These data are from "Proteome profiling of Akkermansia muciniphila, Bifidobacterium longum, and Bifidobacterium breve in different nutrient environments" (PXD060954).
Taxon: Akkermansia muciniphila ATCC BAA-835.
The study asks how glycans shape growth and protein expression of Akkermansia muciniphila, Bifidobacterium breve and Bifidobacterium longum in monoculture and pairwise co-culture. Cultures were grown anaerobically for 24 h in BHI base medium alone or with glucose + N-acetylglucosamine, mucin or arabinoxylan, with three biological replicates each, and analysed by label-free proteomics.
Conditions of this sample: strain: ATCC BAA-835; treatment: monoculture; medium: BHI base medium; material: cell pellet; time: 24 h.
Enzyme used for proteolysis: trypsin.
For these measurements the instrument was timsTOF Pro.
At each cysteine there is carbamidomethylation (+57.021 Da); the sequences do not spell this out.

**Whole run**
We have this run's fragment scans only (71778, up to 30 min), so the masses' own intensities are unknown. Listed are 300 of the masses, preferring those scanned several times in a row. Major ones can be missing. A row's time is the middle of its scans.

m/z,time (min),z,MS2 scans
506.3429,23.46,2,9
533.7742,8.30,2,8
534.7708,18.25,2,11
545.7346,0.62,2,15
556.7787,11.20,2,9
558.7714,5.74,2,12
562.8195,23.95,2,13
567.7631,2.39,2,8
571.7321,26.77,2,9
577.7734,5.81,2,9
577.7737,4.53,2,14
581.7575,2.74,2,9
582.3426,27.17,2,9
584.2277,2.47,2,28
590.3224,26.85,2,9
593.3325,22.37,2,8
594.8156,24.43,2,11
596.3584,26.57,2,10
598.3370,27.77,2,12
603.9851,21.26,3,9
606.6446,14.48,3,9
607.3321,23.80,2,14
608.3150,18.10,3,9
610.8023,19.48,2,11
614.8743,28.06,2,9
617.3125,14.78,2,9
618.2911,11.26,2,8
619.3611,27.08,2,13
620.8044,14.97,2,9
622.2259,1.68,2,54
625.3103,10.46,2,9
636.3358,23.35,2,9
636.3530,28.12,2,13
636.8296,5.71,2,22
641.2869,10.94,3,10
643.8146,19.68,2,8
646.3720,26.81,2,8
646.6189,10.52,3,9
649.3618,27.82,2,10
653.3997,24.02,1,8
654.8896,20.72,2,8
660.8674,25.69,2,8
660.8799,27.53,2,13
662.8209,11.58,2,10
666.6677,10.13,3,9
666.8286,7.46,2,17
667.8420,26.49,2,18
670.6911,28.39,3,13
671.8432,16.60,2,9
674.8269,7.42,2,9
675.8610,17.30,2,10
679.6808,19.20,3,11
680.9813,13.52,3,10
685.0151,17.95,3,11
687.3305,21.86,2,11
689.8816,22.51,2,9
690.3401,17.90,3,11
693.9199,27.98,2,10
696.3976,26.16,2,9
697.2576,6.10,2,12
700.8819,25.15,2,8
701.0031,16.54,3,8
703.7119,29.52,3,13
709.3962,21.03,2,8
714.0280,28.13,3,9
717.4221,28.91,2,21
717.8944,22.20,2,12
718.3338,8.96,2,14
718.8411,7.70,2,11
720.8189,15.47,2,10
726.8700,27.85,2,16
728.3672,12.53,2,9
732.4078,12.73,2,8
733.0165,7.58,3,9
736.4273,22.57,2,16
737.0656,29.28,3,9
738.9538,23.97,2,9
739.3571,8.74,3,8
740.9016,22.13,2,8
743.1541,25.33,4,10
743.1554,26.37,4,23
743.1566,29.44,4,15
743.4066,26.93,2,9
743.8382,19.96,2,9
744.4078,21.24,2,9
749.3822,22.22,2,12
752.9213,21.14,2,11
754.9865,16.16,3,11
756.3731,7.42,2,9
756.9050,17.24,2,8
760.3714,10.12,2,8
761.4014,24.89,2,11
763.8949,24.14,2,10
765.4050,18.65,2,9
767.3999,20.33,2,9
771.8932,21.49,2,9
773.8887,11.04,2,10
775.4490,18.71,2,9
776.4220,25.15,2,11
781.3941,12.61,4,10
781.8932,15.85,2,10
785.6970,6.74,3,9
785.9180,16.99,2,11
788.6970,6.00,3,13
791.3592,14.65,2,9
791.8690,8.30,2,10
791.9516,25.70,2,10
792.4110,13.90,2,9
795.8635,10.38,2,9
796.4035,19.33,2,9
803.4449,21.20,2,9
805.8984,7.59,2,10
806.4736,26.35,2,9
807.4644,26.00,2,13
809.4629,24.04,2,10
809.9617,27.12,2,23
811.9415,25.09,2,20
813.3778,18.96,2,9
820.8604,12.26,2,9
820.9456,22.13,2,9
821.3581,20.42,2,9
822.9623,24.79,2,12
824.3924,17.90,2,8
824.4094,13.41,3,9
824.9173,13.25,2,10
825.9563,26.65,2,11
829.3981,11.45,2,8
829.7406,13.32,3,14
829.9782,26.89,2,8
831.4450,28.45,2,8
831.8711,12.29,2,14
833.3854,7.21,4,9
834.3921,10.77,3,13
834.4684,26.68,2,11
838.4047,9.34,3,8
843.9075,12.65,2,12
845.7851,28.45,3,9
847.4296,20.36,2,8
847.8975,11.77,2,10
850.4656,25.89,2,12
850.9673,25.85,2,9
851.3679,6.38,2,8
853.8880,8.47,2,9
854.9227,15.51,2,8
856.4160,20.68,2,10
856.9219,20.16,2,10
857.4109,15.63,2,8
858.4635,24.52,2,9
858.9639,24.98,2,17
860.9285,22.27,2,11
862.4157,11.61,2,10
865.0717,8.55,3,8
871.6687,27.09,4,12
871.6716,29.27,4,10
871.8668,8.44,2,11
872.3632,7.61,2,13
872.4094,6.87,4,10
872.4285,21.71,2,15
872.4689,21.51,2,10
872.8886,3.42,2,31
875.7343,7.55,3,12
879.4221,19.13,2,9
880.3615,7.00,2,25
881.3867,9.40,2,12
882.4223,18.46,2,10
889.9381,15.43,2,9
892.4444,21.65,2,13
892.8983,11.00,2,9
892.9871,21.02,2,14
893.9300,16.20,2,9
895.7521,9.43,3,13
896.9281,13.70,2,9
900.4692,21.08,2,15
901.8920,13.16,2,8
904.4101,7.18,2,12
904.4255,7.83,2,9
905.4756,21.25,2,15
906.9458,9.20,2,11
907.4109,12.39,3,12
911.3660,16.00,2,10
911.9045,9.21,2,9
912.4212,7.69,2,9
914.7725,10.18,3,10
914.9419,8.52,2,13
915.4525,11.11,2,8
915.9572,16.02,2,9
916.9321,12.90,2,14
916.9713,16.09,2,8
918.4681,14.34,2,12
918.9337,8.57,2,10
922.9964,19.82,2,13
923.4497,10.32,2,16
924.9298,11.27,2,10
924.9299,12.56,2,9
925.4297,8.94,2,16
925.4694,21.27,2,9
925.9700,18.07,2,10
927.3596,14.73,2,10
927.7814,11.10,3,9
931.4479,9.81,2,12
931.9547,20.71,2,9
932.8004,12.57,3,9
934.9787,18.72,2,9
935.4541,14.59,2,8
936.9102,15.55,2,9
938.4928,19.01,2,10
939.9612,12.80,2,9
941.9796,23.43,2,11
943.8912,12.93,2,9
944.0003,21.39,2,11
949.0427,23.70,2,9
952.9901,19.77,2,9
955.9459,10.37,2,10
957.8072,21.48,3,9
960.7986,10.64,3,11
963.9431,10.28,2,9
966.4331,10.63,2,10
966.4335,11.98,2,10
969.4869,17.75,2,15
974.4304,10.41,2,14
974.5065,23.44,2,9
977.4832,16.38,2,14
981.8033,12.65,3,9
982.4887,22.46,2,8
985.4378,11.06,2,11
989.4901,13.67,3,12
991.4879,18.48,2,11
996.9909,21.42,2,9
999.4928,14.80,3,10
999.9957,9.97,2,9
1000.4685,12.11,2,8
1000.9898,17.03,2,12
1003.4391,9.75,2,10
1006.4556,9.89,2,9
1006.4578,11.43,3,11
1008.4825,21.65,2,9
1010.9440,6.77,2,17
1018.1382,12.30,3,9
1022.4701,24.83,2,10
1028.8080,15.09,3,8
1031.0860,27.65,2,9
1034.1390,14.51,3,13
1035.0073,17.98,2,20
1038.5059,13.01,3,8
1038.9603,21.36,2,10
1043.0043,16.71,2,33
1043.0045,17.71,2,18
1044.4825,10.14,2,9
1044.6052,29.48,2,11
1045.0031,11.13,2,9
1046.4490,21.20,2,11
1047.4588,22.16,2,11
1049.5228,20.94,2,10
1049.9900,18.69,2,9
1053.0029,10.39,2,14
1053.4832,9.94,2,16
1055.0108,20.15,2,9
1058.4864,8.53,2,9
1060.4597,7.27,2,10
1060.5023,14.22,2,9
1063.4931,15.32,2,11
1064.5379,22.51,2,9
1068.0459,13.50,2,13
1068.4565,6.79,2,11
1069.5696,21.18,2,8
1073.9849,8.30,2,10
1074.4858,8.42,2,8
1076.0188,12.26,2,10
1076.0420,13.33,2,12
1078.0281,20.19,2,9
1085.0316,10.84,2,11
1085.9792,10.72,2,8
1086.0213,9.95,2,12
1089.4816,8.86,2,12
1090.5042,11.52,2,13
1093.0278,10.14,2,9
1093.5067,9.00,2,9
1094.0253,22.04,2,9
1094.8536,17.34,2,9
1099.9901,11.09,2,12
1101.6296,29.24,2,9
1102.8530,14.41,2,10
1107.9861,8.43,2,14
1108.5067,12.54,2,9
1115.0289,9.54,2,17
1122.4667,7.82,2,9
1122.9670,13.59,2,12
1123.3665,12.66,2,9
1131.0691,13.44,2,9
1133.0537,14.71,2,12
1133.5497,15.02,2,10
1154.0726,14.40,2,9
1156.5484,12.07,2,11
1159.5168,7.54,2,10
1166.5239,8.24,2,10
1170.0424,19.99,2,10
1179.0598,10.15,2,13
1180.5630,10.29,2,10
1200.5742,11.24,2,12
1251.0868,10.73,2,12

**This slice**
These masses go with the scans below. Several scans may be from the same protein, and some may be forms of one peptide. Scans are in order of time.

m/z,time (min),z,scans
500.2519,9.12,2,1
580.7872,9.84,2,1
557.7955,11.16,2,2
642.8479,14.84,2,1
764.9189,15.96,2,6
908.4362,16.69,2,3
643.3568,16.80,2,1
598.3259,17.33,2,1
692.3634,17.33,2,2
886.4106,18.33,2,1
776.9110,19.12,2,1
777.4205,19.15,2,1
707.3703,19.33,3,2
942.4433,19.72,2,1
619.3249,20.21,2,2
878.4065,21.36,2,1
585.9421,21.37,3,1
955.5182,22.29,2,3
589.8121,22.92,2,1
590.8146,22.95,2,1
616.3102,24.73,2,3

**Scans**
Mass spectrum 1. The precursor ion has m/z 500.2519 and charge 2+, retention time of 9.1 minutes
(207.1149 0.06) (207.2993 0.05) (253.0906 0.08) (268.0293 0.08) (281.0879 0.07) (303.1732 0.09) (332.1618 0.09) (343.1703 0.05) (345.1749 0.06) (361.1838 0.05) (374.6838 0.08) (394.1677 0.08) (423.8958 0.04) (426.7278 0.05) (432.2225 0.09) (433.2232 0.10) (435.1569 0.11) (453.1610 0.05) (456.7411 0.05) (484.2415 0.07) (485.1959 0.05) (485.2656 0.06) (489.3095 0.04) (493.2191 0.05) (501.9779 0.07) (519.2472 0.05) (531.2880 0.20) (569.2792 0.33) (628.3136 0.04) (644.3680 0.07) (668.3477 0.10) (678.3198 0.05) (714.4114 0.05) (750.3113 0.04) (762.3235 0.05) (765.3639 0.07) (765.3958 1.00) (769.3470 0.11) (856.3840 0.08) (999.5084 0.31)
Peptide call: SFPVHEQR, 0.99
From: GCN5-related N-acetyltransferase (Amuc_1271, B2URL1)
Matched peaks: y2 303.1732 | y3 432.2225 | y4 569.2792 | y5 668.3477 | y6 765.3958 | y7²⁺ 456.7411 | b3 332.1618 | y6-NH3²⁺ 374.6838 | a2 207.1149

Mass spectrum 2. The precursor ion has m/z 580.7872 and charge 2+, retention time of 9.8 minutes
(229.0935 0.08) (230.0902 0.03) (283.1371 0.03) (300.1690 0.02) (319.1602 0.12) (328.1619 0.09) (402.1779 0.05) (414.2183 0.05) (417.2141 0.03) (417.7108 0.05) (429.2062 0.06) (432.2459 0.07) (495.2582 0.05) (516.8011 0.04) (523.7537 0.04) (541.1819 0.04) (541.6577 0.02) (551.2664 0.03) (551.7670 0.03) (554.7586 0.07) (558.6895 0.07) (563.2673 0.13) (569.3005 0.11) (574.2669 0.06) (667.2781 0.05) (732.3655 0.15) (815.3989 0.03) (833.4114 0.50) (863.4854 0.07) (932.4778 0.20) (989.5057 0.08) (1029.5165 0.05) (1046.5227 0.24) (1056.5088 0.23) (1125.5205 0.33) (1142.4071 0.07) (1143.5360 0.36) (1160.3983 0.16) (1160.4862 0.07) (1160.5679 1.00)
Peptide call: NGGVTYHLGDK, 0.99
From: PDZ/DHR/GLGF domain protein (Amuc_0461, B2UNI7)
Matched peaks: y3 319.1602 | y4 432.2459 | y5 569.3005 | y6 732.3655 | y7 833.4114 | y7²⁺ 417.2141 | y8 932.4778 | y9 989.5057 | y9²⁺ 495.2582 | y10 1046.5227 | b3 229.0935 | b4 328.1619 | b5 429.2062 | y7-H2O 815.3989 | y10-NH3 1029.5165 | b6-H2O 574.2669 | precursor 1160.5679 | int TYH 402.1779

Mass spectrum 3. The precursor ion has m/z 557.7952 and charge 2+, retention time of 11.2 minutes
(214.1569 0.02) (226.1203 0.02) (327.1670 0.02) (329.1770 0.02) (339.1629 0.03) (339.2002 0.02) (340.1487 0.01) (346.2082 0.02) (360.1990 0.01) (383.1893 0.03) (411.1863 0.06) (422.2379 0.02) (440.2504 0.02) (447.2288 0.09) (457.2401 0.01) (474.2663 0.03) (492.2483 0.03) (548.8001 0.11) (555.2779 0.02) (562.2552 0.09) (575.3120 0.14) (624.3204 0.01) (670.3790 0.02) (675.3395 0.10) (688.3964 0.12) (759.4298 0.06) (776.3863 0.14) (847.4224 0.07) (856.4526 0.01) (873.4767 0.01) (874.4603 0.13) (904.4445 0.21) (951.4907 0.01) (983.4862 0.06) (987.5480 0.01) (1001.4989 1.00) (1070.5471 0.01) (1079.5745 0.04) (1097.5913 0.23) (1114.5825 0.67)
Peptide call: IPGATLDSANR, 0.99
From: Two component transcriptional regulator, winged helix family (Amuc_1728, B2UMJ0)
Matched peaks: y3 360.1990 | y4 447.2288 | y5 562.2552 | y6 675.3395 | y7 776.3863 | y8 847.4224 | y9 904.4445 | y10 1001.4989 | b4 339.2002 | b5 440.2504 | y10-H2O 983.4862 | y10-H2O²⁺ 492.2483 | b5-H2O 422.2379 | precursor 1114.5825 | int PGAT 327.1670 | int PGATLD 555.2779
Another precursor seems to contribute: QLNALTQQAK, 2+, precursor 557.81. Ions: y3 346.2082 | y4 474.2663 | y5 575.3120 | y6 688.3964 | y7 759.4298 | y8 873.4767

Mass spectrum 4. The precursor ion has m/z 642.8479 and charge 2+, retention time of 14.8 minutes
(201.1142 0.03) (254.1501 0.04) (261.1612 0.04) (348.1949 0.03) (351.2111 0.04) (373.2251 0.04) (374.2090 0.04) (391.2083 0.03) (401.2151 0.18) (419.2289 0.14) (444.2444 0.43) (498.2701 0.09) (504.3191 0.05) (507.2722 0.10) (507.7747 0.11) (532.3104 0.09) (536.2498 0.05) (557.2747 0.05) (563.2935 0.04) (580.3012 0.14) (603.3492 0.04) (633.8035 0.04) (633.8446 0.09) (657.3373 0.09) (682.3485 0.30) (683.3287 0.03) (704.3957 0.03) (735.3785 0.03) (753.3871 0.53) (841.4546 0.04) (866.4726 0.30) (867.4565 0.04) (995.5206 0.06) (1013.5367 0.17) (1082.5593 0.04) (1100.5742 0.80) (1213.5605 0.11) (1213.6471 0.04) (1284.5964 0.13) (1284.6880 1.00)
Peptide call: AISFLATHPEAK, 0.99
From: PDZ/DHR/GLGF domain protein (Amuc_0461, B2UNI7)
Matched peaks: y4 444.2444 | y6 682.3485 | y7 753.3871 | y8 866.4726 | y9 1013.5367 | y9²⁺ 507.2722 | y10 1100.5742 | y11 1213.6471 | b4 419.2289 | b5 532.3104 | b6 603.3492 | b7 704.3957 | b8 841.4546 | y5-H2O 563.2935 | y7-H2O 735.3785 | y9-H2O 995.5206 | y9-H2O²⁺ 498.2701 | y10-H2O 1082.5593 | b3-H2O 254.1501 | b4-H2O 401.2151 | a5 504.3191 | precursor-H2O²⁺ 633.8446 | precursor 1284.6880 | int FL 261.1612 | y9²⁺ M+1 507.7747

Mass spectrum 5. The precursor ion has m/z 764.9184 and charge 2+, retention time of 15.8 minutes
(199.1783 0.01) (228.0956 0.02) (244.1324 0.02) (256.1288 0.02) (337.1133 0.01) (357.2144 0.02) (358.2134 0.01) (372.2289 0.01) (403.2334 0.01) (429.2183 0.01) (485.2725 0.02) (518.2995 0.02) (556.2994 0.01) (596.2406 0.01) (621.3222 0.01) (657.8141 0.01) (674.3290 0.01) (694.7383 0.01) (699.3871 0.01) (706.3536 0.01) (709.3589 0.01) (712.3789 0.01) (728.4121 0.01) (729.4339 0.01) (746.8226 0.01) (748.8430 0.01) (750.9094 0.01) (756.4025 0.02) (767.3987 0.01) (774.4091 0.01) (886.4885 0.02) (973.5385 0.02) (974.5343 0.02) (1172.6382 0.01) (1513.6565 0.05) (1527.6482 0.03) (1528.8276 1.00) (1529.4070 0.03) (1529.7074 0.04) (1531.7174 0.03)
Peptide call: DKLGAASASPLETLR, 0.90
From: Two component transcriptional regulator, winged helix family (Amuc_1728, B2UMJ0)
Matched peaks: y4 518.2995 | y8 886.4885 | y9 973.5385 | y12 1172.6382 | b2 244.1324 | b3 357.2144 | b5 485.2725 | b6 556.2994 | b13²⁺ 621.3222 | y3-NH3 372.2289 | precursor-NH3²⁺ 756.4025 | y9 M+1 974.5343

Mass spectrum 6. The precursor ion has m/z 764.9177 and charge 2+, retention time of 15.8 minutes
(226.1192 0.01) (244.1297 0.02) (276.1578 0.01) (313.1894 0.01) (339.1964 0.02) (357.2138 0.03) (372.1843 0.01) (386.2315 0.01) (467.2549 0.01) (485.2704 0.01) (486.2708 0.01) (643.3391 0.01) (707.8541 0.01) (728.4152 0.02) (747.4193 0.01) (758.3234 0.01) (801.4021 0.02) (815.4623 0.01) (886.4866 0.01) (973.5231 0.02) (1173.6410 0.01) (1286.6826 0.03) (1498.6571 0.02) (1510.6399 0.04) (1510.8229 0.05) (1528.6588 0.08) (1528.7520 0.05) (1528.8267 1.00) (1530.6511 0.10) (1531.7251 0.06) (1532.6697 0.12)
Same precursor as scan 5 and at about the same time. Shared peaks include scan 5's b2, b3, b5, y8 and y9.
Peptide call: DKLGAASASPLETLR, 0.90
From: Two component transcriptional regulator, winged helix family (Amuc_1728, B2UMJ0)
Matched peaks: y7 815.4623 | y8 886.4866 | y9 973.5231 | b2 244.1297 | b3 357.2138 | b5 485.2704 | b7 643.3391 | b9 801.4021 | b2-H2O 226.1192 | b3-H2O 339.1964 | b5-H2O 467.2549 | precursor 1528.8267

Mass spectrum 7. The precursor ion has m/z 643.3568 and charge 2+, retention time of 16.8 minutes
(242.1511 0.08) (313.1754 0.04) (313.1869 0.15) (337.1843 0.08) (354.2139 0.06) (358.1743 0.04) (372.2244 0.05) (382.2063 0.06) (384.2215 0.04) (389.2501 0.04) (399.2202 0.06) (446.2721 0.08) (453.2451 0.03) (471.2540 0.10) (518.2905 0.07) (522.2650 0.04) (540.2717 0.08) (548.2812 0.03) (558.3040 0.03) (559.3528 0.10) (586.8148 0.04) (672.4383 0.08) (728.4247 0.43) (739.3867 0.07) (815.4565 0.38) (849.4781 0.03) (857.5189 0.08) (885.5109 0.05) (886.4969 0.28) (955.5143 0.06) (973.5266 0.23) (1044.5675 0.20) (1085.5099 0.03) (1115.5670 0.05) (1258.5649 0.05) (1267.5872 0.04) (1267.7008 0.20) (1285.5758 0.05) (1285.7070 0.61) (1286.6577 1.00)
Against scan 6, this peptide measures about 243.12 Da lighter. Shared peaks include that scan's y7, y8 and y9. Shifted by that mass: that scan's b5 to 242.1511 (b3 here).
Peptide call: LGAASASPLETLR, 0.99
From: Two component transcriptional regulator, winged helix family (Amuc_1728, B2UMJ0)
Matched peaks: y3 389.2501 | y4 518.2905 | y6 728.4247 | y7 815.4565 | y8 886.4969 | y9 973.5266 | y10 1044.5675 | y11²⁺ 558.3040 | y12²⁺ 586.8148 | b3 242.1511 | b4 313.1869 | b6 471.2540 | y3-NH3 372.2244 | y9-H2O 955.5143 | b5-H2O 382.2063 | b6-H2O 453.2451 | b7-H2O 540.2717 | precursor 1285.7070

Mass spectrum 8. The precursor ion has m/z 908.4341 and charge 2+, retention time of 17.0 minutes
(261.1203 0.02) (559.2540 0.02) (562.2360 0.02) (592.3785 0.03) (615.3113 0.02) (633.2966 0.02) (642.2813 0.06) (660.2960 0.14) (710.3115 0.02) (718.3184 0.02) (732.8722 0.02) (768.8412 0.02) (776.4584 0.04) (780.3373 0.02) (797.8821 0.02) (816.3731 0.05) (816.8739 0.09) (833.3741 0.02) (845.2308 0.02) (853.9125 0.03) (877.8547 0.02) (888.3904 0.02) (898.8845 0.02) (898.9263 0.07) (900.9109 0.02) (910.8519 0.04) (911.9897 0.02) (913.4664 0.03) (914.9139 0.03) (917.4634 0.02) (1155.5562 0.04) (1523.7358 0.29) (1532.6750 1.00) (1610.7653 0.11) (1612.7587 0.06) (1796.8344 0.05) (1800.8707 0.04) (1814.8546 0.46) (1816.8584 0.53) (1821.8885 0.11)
Peptide call: LAVPPIGQPCYDSENR, 0.50
From: PDZ/DHR/GLGF domain protein (Amuc_0461, B2UNI7), if the peptide is right
Matched peaks: y12²⁺ 718.3184 | y13 1532.6750 | y14²⁺ 816.3731 | b8 776.4584 | y14²⁺ M+1 816.8739

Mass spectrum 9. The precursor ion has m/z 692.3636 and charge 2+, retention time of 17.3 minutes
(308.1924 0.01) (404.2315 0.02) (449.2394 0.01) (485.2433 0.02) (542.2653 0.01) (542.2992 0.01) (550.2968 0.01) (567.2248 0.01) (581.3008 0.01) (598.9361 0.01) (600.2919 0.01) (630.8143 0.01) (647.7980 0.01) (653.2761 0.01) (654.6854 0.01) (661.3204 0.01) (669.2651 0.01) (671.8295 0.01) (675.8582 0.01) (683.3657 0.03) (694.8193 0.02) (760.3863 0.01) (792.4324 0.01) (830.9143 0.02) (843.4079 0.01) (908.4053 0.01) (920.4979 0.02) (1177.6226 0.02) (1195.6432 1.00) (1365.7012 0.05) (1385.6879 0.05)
Peptide call: STPPLQVWAQEK, 0.90
From: PDZ/DHR/GLGF domain protein (Amuc_0461, B2UNI7)
Matched peaks: y5 661.3204 | y6 760.3863 | y10 1195.6432 | y10-H2O 1177.6226 | precursor-H2O²⁺ 683.3657

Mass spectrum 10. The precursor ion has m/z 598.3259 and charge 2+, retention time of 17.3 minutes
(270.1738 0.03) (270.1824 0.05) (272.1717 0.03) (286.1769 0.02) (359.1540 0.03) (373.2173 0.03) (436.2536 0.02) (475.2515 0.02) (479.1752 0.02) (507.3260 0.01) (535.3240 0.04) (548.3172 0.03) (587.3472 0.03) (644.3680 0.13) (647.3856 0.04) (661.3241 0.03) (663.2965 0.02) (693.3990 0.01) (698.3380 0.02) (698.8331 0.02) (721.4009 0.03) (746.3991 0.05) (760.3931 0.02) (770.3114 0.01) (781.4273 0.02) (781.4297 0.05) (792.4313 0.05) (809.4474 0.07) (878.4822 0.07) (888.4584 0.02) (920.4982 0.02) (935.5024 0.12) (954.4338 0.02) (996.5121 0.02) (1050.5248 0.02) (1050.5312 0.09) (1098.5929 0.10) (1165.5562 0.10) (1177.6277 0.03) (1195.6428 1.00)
Peptide call: PPLQVWAQEK, 0.90
From: PDZ/DHR/GLGF domain protein (Amuc_0461, B2UNI7)
Matched peaks: y4 475.2515 | y5 661.3241 | y6 760.3931 | y7 888.4584 | y9 1098.5929 | b4 436.2536 | b5 535.3240 | b6 721.4009 | b7 792.4313 | b8 920.4982 | a5 507.3260 | precursor 1195.6428

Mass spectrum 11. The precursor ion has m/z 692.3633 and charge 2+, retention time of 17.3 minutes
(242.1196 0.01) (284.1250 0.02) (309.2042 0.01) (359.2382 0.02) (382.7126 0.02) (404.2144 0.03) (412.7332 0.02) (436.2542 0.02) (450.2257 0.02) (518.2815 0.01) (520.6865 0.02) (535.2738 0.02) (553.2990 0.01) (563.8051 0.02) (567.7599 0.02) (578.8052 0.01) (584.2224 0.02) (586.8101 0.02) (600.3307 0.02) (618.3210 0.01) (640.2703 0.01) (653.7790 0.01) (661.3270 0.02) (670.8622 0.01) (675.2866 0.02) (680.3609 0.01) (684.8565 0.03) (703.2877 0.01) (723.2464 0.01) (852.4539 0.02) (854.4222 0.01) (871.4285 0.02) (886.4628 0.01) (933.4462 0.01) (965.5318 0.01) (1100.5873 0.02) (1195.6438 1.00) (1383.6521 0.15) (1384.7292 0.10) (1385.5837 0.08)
Peptide call: STPPLQVWAQEK, 0.75
From: PDZ/DHR/GLGF domain protein (Amuc_0461, B2UNI7), if the peptide is right
Matched peaks: y3 404.2144 | y5 661.3270 | y10 1195.6438 | y7-NH3 871.4285 | int PPLQ 436.2542

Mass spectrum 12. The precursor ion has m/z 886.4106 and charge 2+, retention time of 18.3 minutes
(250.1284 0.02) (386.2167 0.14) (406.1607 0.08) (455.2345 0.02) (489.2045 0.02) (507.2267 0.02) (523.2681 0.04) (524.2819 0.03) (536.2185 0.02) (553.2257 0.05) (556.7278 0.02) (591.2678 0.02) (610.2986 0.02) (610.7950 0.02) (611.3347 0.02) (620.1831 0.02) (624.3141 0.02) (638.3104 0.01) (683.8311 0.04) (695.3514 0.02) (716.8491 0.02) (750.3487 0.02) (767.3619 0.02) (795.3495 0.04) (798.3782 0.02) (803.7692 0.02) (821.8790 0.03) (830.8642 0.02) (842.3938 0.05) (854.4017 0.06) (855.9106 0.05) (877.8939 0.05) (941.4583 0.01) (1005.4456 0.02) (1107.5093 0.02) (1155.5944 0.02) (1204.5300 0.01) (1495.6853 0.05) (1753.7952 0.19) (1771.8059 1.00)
Peptide call: EFEFLTYM[+15.9949]ATHPNR, 0.99
From: Two component transcriptional regulator, winged helix family (Amuc_1728, B2UMJ0)
Matched peaks: y3 386.2167 | y4 523.2681 | y5 624.3141 | y6 695.3514 | y7 842.3938 | y8 1005.4456 | y10²⁺ 610.2986 | y11²⁺ 683.8311 | y12 1495.6853 | y13²⁺ 821.8790 | b3 406.1607 | b4 553.2257 | b6 767.3619 | y8-CH4SO 941.4583 | precursor-CH4SO²⁺ 854.4017 | precursor-NH3²⁺ 877.8939 | precursor 1771.8059 | y10²⁺ M+1 610.7950

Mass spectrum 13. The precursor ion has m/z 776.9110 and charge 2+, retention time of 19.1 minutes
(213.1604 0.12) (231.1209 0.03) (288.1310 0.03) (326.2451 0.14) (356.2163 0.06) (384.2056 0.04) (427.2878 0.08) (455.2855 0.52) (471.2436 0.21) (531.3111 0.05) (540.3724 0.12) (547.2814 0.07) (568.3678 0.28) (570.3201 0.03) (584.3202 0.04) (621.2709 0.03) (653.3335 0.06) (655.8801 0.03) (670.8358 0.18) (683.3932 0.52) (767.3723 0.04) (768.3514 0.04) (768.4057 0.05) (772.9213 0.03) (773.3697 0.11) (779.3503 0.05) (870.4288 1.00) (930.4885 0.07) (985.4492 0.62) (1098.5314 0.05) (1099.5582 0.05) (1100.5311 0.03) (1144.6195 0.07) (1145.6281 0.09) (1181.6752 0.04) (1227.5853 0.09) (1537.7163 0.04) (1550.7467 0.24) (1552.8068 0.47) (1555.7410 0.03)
Peptide call: VILEIDPPEDGISR, 0.99
From: GCN5-related N-acetyltransferase (Amuc_1271, B2URL1)
Matched peaks: y5 547.2814 | y7 773.3697 | y8 870.4288 | y9 985.4492 | y10 1098.5314 | y11 1227.5853 | y12²⁺ 670.8358 | b2 213.1604 | b3 326.2451 | b4 455.2855 | b5 568.3678 | b6 683.3932 | a4 427.2878 | a5 540.3724 | precursor-NH3²⁺ 768.4057 | precursor 1552.8068 | int ILE 356.2163 | int LEID 471.2436

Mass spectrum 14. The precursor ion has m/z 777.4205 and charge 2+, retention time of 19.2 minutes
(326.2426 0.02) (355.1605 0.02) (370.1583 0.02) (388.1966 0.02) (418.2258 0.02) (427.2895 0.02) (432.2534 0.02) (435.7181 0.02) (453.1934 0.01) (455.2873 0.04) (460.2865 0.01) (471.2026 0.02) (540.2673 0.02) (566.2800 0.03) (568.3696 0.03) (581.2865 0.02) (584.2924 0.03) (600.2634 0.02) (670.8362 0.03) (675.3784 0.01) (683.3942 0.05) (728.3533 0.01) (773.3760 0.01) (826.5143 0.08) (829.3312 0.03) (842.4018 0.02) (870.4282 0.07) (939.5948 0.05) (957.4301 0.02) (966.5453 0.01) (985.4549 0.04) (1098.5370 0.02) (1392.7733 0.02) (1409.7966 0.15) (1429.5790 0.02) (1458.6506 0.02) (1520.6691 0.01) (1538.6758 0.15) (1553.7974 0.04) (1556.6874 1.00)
Peptide call: VILEIDPPEDGISR at M+1, 0.90
From: GCN5-related N-acetyltransferase (Amuc_1271, B2URL1)
Matched peaks: y4 432.2534 | y7 773.3760 | y8 870.4282 | y8²⁺ 435.7181 | y9 985.4549 | y10 1098.5370 | y12²⁺ 670.8362 | b3 326.2426 | b4 455.2873 | b5 568.3696 | b6 683.3942 | a4 427.2895

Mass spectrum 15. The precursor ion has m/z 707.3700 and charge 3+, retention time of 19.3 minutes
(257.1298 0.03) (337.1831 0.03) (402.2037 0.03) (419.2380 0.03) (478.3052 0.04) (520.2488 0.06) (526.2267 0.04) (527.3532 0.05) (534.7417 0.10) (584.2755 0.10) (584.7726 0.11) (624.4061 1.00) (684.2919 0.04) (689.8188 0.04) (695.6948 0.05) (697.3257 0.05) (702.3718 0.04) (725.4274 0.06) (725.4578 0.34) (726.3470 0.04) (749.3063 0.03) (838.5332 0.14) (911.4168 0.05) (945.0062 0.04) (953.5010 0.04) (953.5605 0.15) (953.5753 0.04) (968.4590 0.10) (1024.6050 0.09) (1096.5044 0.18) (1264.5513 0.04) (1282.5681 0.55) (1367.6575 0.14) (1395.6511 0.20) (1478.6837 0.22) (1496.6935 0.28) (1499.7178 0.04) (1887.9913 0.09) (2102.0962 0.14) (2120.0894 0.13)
Peptide call: VDPAHIYDGQADLTPPGILK, 0.99
From: PDZ/DHR/GLGF domain protein (Amuc_0461, B2UNI7)
Matched peaks: y5 527.3532 | y6 624.4061 | y7 725.4578 | y8 838.5332 | y9 953.5605 | y10 1024.6050 | y18²⁺ 953.5010 | b5 520.2488 | b8 911.4168 | b9 968.4590 | b10 1096.5044 | b11²⁺ 584.2755 | b12 1282.5681 | b13 1395.6511 | b14 1496.6935 | y18-H2O 1887.9913 | y18-NH3²⁺ 945.0062 | b12-H2O 1264.5513 | b13-NH3²⁺ 689.8188 | b14-H2O 1478.6837 | a13 1367.6575 | precursor 2120.0894 | int PAHI 419.2380 | int PAHIYD 697.3257 | b11²⁺ M+1 584.7726

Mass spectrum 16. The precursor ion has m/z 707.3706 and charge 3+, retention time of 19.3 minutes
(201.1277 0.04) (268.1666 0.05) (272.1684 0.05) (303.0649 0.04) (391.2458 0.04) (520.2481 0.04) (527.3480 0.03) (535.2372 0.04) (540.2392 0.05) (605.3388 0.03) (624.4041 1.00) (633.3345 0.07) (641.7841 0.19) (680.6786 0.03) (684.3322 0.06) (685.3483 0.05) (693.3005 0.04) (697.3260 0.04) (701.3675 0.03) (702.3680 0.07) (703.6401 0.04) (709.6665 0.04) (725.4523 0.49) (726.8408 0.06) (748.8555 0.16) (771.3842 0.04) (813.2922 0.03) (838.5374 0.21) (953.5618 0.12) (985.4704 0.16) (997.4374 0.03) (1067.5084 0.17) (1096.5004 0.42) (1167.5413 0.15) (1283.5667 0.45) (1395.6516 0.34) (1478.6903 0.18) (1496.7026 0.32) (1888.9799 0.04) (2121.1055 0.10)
The same precursor as scan 15 and at about the same time. The peaks in common include scan 15's b10, b13, b14, y5, y6, y7, y8 and y9.
Peptide call: VDPAHIYDGQADLTPPGILK, 0.90
From: PDZ/DHR/GLGF domain protein (Amuc_0461, B2UNI7)
Matched peaks: y5 527.3480 | y6 624.4041 | y7 725.4523 | y8 838.5374 | y9 953.5618 | y12²⁺ 605.3388 | b5 520.2481 | b6 633.3345 | b10 1096.5004 | b11 1167.5413 | b12²⁺ 641.7841 | b13 1395.6516 | b14 1496.7026 | b14²⁺ 748.8555 | y18-NH3 1888.9799 | b10-NH3²⁺ 540.2392 | b14-H2O 1478.6903 | precursor-H2O³⁺ 701.3675 | int PGI 268.1666 | int PAHIYD 697.3260

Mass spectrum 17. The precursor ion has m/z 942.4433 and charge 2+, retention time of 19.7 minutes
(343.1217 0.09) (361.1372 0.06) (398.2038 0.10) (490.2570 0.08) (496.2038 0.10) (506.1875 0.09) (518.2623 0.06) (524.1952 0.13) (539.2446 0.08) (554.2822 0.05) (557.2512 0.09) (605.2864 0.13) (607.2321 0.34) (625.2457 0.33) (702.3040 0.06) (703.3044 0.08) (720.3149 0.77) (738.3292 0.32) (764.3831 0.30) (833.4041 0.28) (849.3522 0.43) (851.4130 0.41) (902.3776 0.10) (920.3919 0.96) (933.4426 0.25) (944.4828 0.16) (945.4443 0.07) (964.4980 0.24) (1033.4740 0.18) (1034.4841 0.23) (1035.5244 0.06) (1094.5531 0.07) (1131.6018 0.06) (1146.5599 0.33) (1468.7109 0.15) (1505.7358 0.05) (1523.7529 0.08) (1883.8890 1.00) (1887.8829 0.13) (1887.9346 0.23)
Peptide call: SDSAYTILIAEDDDSIR, 0.99
From: Two component transcriptional regulator, winged helix family (Amuc_1728, B2UMJ0)
Matched peaks: y4 490.2570 | y5 605.2864 | y6 720.3149 | y7 849.3522 | y8 920.3919 | y9 1033.4740 | y10 1146.5599 | y13 1523.7529 | b4 361.1372 | b5 524.1952 | b6 625.2457 | b7 738.3292 | b8 851.4130 | b9 964.4980 | b10 1035.5244 | y6-H2O 702.3040 | y8-H2O 902.3776 | y13-H2O 1505.7358 | b4-H2O 343.1217 | b5-H2O 506.1875 | b6-H2O 607.2321 | b8-H2O 833.4041 | a5 496.2038 | precursor-H2O²⁺ 933.4426 | precursor 1883.8890 | y9 M+1 1034.4841

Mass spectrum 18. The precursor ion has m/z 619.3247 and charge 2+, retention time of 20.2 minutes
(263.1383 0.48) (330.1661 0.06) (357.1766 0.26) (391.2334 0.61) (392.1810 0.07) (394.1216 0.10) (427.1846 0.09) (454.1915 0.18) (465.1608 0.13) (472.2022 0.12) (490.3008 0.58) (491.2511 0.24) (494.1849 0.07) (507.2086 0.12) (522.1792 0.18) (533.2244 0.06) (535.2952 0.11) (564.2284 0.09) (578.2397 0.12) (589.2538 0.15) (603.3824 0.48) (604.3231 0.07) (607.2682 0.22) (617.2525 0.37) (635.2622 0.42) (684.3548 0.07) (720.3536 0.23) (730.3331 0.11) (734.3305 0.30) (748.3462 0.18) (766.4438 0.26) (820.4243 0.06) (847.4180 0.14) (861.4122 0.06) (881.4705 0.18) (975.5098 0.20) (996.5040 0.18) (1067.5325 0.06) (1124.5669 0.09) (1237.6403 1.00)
Peptide call: LGADDYIVKPF, 0.99
From: Two component transcriptional regulator, winged helix family (Amuc_1728, B2UMJ0)
Matched peaks: y2 263.1383 | y3 391.2334 | y4 490.3008 | y5 603.3824 | y6 766.4438 | y7 881.4705 | y8 996.5040 | y9 1067.5325 | y10 1124.5669 | b4 357.1766 | b5 472.2022 | b6 635.2622 | b7 748.3462 | b8 847.4180 | b9 975.5098 | b5-H2O 454.1915 | b6-H2O 617.2525 | b7-H2O 730.3331 | a6 607.2682 | a7 720.3536 | precursor 1237.6403 | int DYI 392.1810 | int DDY 394.1216 | int ADDY 465.1608 | int DYIV 491.2511 | int DDYI 507.2086

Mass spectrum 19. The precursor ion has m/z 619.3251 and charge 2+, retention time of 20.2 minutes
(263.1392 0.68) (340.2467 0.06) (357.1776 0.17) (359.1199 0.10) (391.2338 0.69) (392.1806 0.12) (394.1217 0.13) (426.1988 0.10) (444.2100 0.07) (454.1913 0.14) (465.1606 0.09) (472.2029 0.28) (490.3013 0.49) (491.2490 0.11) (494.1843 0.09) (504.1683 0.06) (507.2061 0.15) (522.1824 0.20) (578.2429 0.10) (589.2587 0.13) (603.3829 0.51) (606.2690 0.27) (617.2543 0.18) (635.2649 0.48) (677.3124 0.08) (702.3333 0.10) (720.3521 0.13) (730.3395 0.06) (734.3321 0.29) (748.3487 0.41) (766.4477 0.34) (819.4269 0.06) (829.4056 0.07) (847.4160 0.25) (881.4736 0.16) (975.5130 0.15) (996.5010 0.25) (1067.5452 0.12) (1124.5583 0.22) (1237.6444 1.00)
Same precursor as scan 18 and at about the same time. Shared peaks include that scan's y3, y4, y5, y6, y7, y8, y9 and y10.
Peptide call: LGADDYIVKPF, 0.99
From: Two component transcriptional regulator, winged helix family (Amuc_1728, B2UMJ0)
Matched peaks: y2 263.1392 | y3 391.2338 | y4 490.3013 | y5 603.3829 | y6 766.4477 | y7 881.4736 | y8 996.5010 | y9 1067.5452 | y10 1124.5583 | b4 357.1776 | b5 472.2029 | b6 635.2649 | b7 748.3487 | b8 847.4160 | b9 975.5130 | b5-H2O 454.1913 | b6-H2O 617.2543 | b7-H2O 730.3395 | b8-H2O 829.4056 | a5 444.2100 | a7 720.3521 | a8 819.4269 | precursor 1237.6444 | int GADD 359.1199 | int DYI 392.1806 | int DDY 394.1217 | int ADDY 465.1606 | int DYIV 491.2490 | int DDYI 507.2061

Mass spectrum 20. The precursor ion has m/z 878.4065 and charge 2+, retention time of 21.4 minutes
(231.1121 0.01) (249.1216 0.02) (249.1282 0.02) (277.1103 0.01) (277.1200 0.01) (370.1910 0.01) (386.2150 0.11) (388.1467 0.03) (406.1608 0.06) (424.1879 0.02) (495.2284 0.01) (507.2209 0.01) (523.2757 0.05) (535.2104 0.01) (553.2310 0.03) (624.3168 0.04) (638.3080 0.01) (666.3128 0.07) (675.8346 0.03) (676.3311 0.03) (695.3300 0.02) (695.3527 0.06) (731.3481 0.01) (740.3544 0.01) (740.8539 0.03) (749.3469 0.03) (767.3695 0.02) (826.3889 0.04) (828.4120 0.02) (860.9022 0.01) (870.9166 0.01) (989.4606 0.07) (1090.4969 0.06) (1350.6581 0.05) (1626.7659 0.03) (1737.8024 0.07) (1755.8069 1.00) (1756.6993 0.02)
Compared with scan 12, this peptide measures about 16.01 Da lighter. The peaks in common include that scan's b3, b4, b6, y3, y4, y5 and y6. Shifted by that mass, divided by the ion's charge: scan 12's y7 to 826.3889, y11²⁺ to 675.8346.
Peptide call: EFEFLTYMATHPNR, 0.99
From: Two component transcriptional regulator, winged helix family (Amuc_1728, B2UMJ0)
Matched peaks: y3 386.2150 | y4 523.2757 | y5 624.3168 | y6 695.3527 | y7 826.3889 | y8 989.4606 | y8²⁺ 495.2284 | y9 1090.4969 | y11 1350.6581 | y11²⁺ 675.8346 | y12²⁺ 740.3544 | y13 1626.7659 | b2 277.1200 | b3 406.1608 | b4 553.2310 | b5 666.3128 | b6 767.3695 | y12-H2O²⁺ 731.3481 | b3-H2O 388.1467 | b4-H2O 535.2104 | b6-H2O 749.3469 | a2 249.1216 | precursor 1755.8069 | int FEF 424.1879 | y11²⁺ M+1 676.3311

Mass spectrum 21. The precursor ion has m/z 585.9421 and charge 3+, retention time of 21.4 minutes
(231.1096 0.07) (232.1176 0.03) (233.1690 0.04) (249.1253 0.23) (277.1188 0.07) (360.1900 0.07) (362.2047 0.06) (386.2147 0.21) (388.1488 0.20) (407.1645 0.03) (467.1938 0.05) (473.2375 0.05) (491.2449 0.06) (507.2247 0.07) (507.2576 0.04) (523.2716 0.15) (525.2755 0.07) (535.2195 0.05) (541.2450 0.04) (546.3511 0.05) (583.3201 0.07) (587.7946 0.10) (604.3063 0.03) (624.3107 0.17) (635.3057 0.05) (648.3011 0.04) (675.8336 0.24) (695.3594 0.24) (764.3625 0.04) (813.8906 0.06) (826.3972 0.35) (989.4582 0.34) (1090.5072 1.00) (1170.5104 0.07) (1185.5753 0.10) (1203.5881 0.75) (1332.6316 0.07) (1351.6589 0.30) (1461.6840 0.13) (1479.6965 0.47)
The same neutral mass as scan 20, in a different charge state and at about the same time. Shared peaks include scan 20's y3, y4, y5, y6, y7, y8, y9 and y11²⁺.
Peptide call: EFEFLTYMATHPNR, 0.99
From: Two component transcriptional regulator, winged helix family (Amuc_1728, B2UMJ0)
Matched peaks: y3 386.2147 | y4 523.2716 | y5 624.3107 | y6 695.3594 | y7 826.3972 | y8 989.4582 | y9 1090.5072 | y10 1203.5881 | y11²⁺ 675.8336 | y12 1479.6965 | y13²⁺ 813.8906 | b2 277.1188 | y10-H2O 1185.5753 | y11-H2O 1332.6316 | y12-H2O 1461.6840 | b3-H2O 388.1488 | b4-H2O 535.2195 | b5-H2O 648.3011 | a2 249.1253 | int FLT 362.2047 | int TYMA 467.1938

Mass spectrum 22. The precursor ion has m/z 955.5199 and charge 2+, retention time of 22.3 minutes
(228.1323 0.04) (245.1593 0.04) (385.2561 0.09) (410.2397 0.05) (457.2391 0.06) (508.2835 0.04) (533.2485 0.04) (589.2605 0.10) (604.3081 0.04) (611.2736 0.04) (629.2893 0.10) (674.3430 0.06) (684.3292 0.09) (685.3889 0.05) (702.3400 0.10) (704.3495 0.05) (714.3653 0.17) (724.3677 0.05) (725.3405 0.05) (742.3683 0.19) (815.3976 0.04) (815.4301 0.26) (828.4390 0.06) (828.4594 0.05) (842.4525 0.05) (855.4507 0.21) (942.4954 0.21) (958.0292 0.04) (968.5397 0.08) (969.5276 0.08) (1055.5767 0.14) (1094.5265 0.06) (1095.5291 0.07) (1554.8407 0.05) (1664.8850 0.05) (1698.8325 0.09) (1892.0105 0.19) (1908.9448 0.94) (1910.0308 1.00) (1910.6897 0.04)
Peptide call: GGIQTGDILININDTPIR, 0.99
From: PDZ/DHR/GLGF domain protein (Amuc_0461, B2UNI7)
Matched peaks: y3 385.2561 | y7 828.4594 | y8 942.4954 | y9 1055.5767 | y14 1554.8407 | b3 228.1323 | b5 457.2391 | b7 629.2893 | b8 742.3683 | b9 855.4507 | b10 968.5397 | y15-H2O 1664.8850 | b7-H2O 611.2736 | b8-H2O 724.3677 | b8-NH3 725.3405 | precursor 1910.0308

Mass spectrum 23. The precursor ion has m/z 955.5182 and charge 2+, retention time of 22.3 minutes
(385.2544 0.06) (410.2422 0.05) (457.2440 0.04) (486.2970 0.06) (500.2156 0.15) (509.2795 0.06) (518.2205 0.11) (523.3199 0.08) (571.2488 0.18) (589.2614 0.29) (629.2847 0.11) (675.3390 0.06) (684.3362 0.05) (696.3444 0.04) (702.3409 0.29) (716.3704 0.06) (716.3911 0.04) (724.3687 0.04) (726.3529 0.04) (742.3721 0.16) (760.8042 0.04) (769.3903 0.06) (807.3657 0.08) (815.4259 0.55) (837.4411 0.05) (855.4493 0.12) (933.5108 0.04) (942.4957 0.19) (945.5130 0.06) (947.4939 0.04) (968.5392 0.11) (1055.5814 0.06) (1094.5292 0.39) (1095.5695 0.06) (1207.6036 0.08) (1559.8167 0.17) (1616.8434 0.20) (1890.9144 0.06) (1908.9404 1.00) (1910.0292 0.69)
The same precursor as scan 22 and at about the same time. The peaks in common include scan 22's b5, b7, b8, b9, b10, y3, y8 and y9.
Peptide call: GGIQTGDILININDTPIR, 0.90
From: PDZ/DHR/GLGF domain protein (Amuc_0461, B2UNI7)
Matched peaks: y3 385.2544 | y4 486.2970 | y8 942.4957 | y9 1055.5814 | b5 457.2440 | b7 629.2847 | b8 742.3721 | b9 855.4493 | b10 968.5392 | b8-H2O 724.3687 | b9-H2O 837.4411 | precursor 1910.0292

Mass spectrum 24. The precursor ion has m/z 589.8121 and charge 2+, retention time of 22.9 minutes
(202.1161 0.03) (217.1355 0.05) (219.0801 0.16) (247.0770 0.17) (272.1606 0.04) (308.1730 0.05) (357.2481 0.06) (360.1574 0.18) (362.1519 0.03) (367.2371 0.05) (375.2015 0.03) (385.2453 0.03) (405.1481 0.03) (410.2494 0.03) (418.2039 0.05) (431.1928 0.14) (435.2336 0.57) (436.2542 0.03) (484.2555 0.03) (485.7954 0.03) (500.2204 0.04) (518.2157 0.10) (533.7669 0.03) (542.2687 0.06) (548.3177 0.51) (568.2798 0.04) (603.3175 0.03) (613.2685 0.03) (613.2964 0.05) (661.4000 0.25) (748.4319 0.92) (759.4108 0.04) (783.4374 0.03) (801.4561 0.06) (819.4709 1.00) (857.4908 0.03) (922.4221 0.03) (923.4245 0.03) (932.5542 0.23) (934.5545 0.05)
Peptide call: DMLASLIPYR, 0.99
From: PDZ/DHR/GLGF domain protein (Amuc_0461, B2UNI7)
Matched peaks: y3 435.2336 | y4 548.3177 | y5 661.4000 | y6 748.4319 | y7 819.4709 | y8 932.5542 | b2 247.0770 | b3 360.1574 | b4 431.1928 | y3-NH3 418.2039 | y7-H2O 801.4561 | b5-H2O 500.2204 | b6-H2O 613.2964 | a2 219.0801 | int LAS 272.1606 | int LASL 385.2453

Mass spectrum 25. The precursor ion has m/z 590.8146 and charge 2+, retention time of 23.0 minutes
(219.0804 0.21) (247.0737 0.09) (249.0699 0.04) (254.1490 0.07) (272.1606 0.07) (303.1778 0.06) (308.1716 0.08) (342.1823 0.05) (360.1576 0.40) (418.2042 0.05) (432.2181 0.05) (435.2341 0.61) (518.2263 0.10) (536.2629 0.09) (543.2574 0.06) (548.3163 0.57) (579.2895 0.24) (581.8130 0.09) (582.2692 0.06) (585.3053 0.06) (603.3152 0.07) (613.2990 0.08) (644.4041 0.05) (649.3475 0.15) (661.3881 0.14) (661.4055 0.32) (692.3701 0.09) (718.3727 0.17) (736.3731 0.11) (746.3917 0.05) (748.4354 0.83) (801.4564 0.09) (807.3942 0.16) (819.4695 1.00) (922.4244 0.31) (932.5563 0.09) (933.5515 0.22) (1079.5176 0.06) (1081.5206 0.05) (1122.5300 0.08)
Peptide call: DMLASLIPYR at M+2, 0.99
From: PDZ/DHR/GLGF domain protein (Amuc_0461, B2UNI7)
Matched peaks: y3 435.2341 | y4 548.3163 | y5 661.4055 | y6 748.4354 | y7 819.4695 | y8 932.5563 | b2 247.0737 | b3 360.1576 | b5 518.2263 | y3-NH3 418.2042 | y7-H2O 801.4564 | b6-H2O 613.2990 | a2 219.0804 | int LAS-H2O 254.1490 | int LAS 272.1606 | y8 M+1 933.5515

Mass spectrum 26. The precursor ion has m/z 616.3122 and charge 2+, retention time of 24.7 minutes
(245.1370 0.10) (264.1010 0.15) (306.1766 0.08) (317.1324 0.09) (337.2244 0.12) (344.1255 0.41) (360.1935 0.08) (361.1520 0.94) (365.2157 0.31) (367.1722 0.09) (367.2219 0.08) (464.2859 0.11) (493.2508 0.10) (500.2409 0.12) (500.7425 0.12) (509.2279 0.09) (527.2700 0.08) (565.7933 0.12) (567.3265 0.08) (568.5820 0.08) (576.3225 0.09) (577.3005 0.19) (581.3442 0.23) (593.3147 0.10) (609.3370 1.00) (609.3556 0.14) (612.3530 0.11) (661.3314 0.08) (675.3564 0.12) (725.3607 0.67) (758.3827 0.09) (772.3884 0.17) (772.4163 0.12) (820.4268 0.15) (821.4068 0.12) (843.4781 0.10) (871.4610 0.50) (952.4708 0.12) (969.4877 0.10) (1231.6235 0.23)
Peptide call: no peptide assigned

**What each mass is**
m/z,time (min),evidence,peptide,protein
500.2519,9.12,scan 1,SFPVHEQR,GCN5-related N-acetyltransferase (B2URL1)
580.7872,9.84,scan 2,NGGVTYHLGDK,PDZ/DHR/GLGF domain protein (B2UNI7)
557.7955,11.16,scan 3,IPGATLDSANR,"Two component transcriptional regulator, winged helix family (B2UMJ0)"
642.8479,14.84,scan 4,AISFLATHPEAK,PDZ/DHR/GLGF domain protein (B2UNI7)
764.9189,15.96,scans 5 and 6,DKLGAASASPLETLR,"Two component transcriptional regulator, winged helix family (B2UMJ0)"
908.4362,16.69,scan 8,LAVPPIGQPCYDSENR (only a guess),"PDZ/DHR/GLGF domain protein (B2UNI7), if the peptide is right"
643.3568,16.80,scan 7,LGAASASPLETLR,"Two component transcriptional regulator, winged helix family (B2UMJ0)"
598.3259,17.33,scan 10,PPLQVWAQEK,PDZ/DHR/GLGF domain protein (B2UNI7)
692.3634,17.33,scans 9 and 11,STPPLQVWAQEK,PDZ/DHR/GLGF domain protein (B2UNI7)
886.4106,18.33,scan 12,EFEFLTYM[+15.9949]ATHPNR,"Two component transcriptional regulator, winged helix family (B2UMJ0)"
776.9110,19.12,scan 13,VILEIDPPEDGISR,GCN5-related N-acetyltransferase (B2URL1)
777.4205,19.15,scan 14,VILEIDPPEDGISR at M+1,GCN5-related N-acetyltransferase (B2URL1)
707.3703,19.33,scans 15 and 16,VDPAHIYDGQADLTPPGILK,PDZ/DHR/GLGF domain protein (B2UNI7)
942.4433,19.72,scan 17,SDSAYTILIAEDDDSIR,"Two component transcriptional regulator, winged helix family (B2UMJ0)"
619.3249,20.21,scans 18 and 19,LGADDYIVKPF,"Two component transcriptional regulator, winged helix family (B2UMJ0)"
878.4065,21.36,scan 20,EFEFLTYMATHPNR,"Two component transcriptional regulator, winged helix family (B2UMJ0)"
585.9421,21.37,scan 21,EFEFLTYMATHPNR,"Two component transcriptional regulator, winged helix family (B2UMJ0)"
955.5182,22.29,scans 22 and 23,GGIQTGDILININDTPIR,PDZ/DHR/GLGF domain protein (B2UNI7)
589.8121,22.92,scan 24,DMLASLIPYR,PDZ/DHR/GLGF domain protein (B2UNI7)
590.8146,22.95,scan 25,DMLASLIPYR at M+2,PDZ/DHR/GLGF domain protein (B2UNI7)
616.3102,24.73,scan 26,unknown,-

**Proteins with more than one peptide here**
- Scans 1, 13 and 14: 2 peptides of GCN5-related N-acetyltransferase (Amuc_1271, B2URL1). These scans cover residues 29-36 and 107-120 of its 181 residues.
- Scans 2, 4, 9, 10, 15, 16, 22, 23, 24 and 25: 7 peptides of PDZ/DHR/GLGF domain protein (Amuc_0461, B2UNI7). These scans cover residues 51-60, 64-86, 95-114, 193-204 and 233-250 of its 291 residues. Scans 8 and 11 may belong here too.
- Scans 3, 5, 6, 7, 12, 17, 18, 19, 20 and 21: 6 peptides of Two component transcriptional regulator, winged helix family (Amuc_1728, B2UMJ0). These scans cover residues 2-18, 98-108, 136-146, 162-175 and 208-222 of its 234 residues.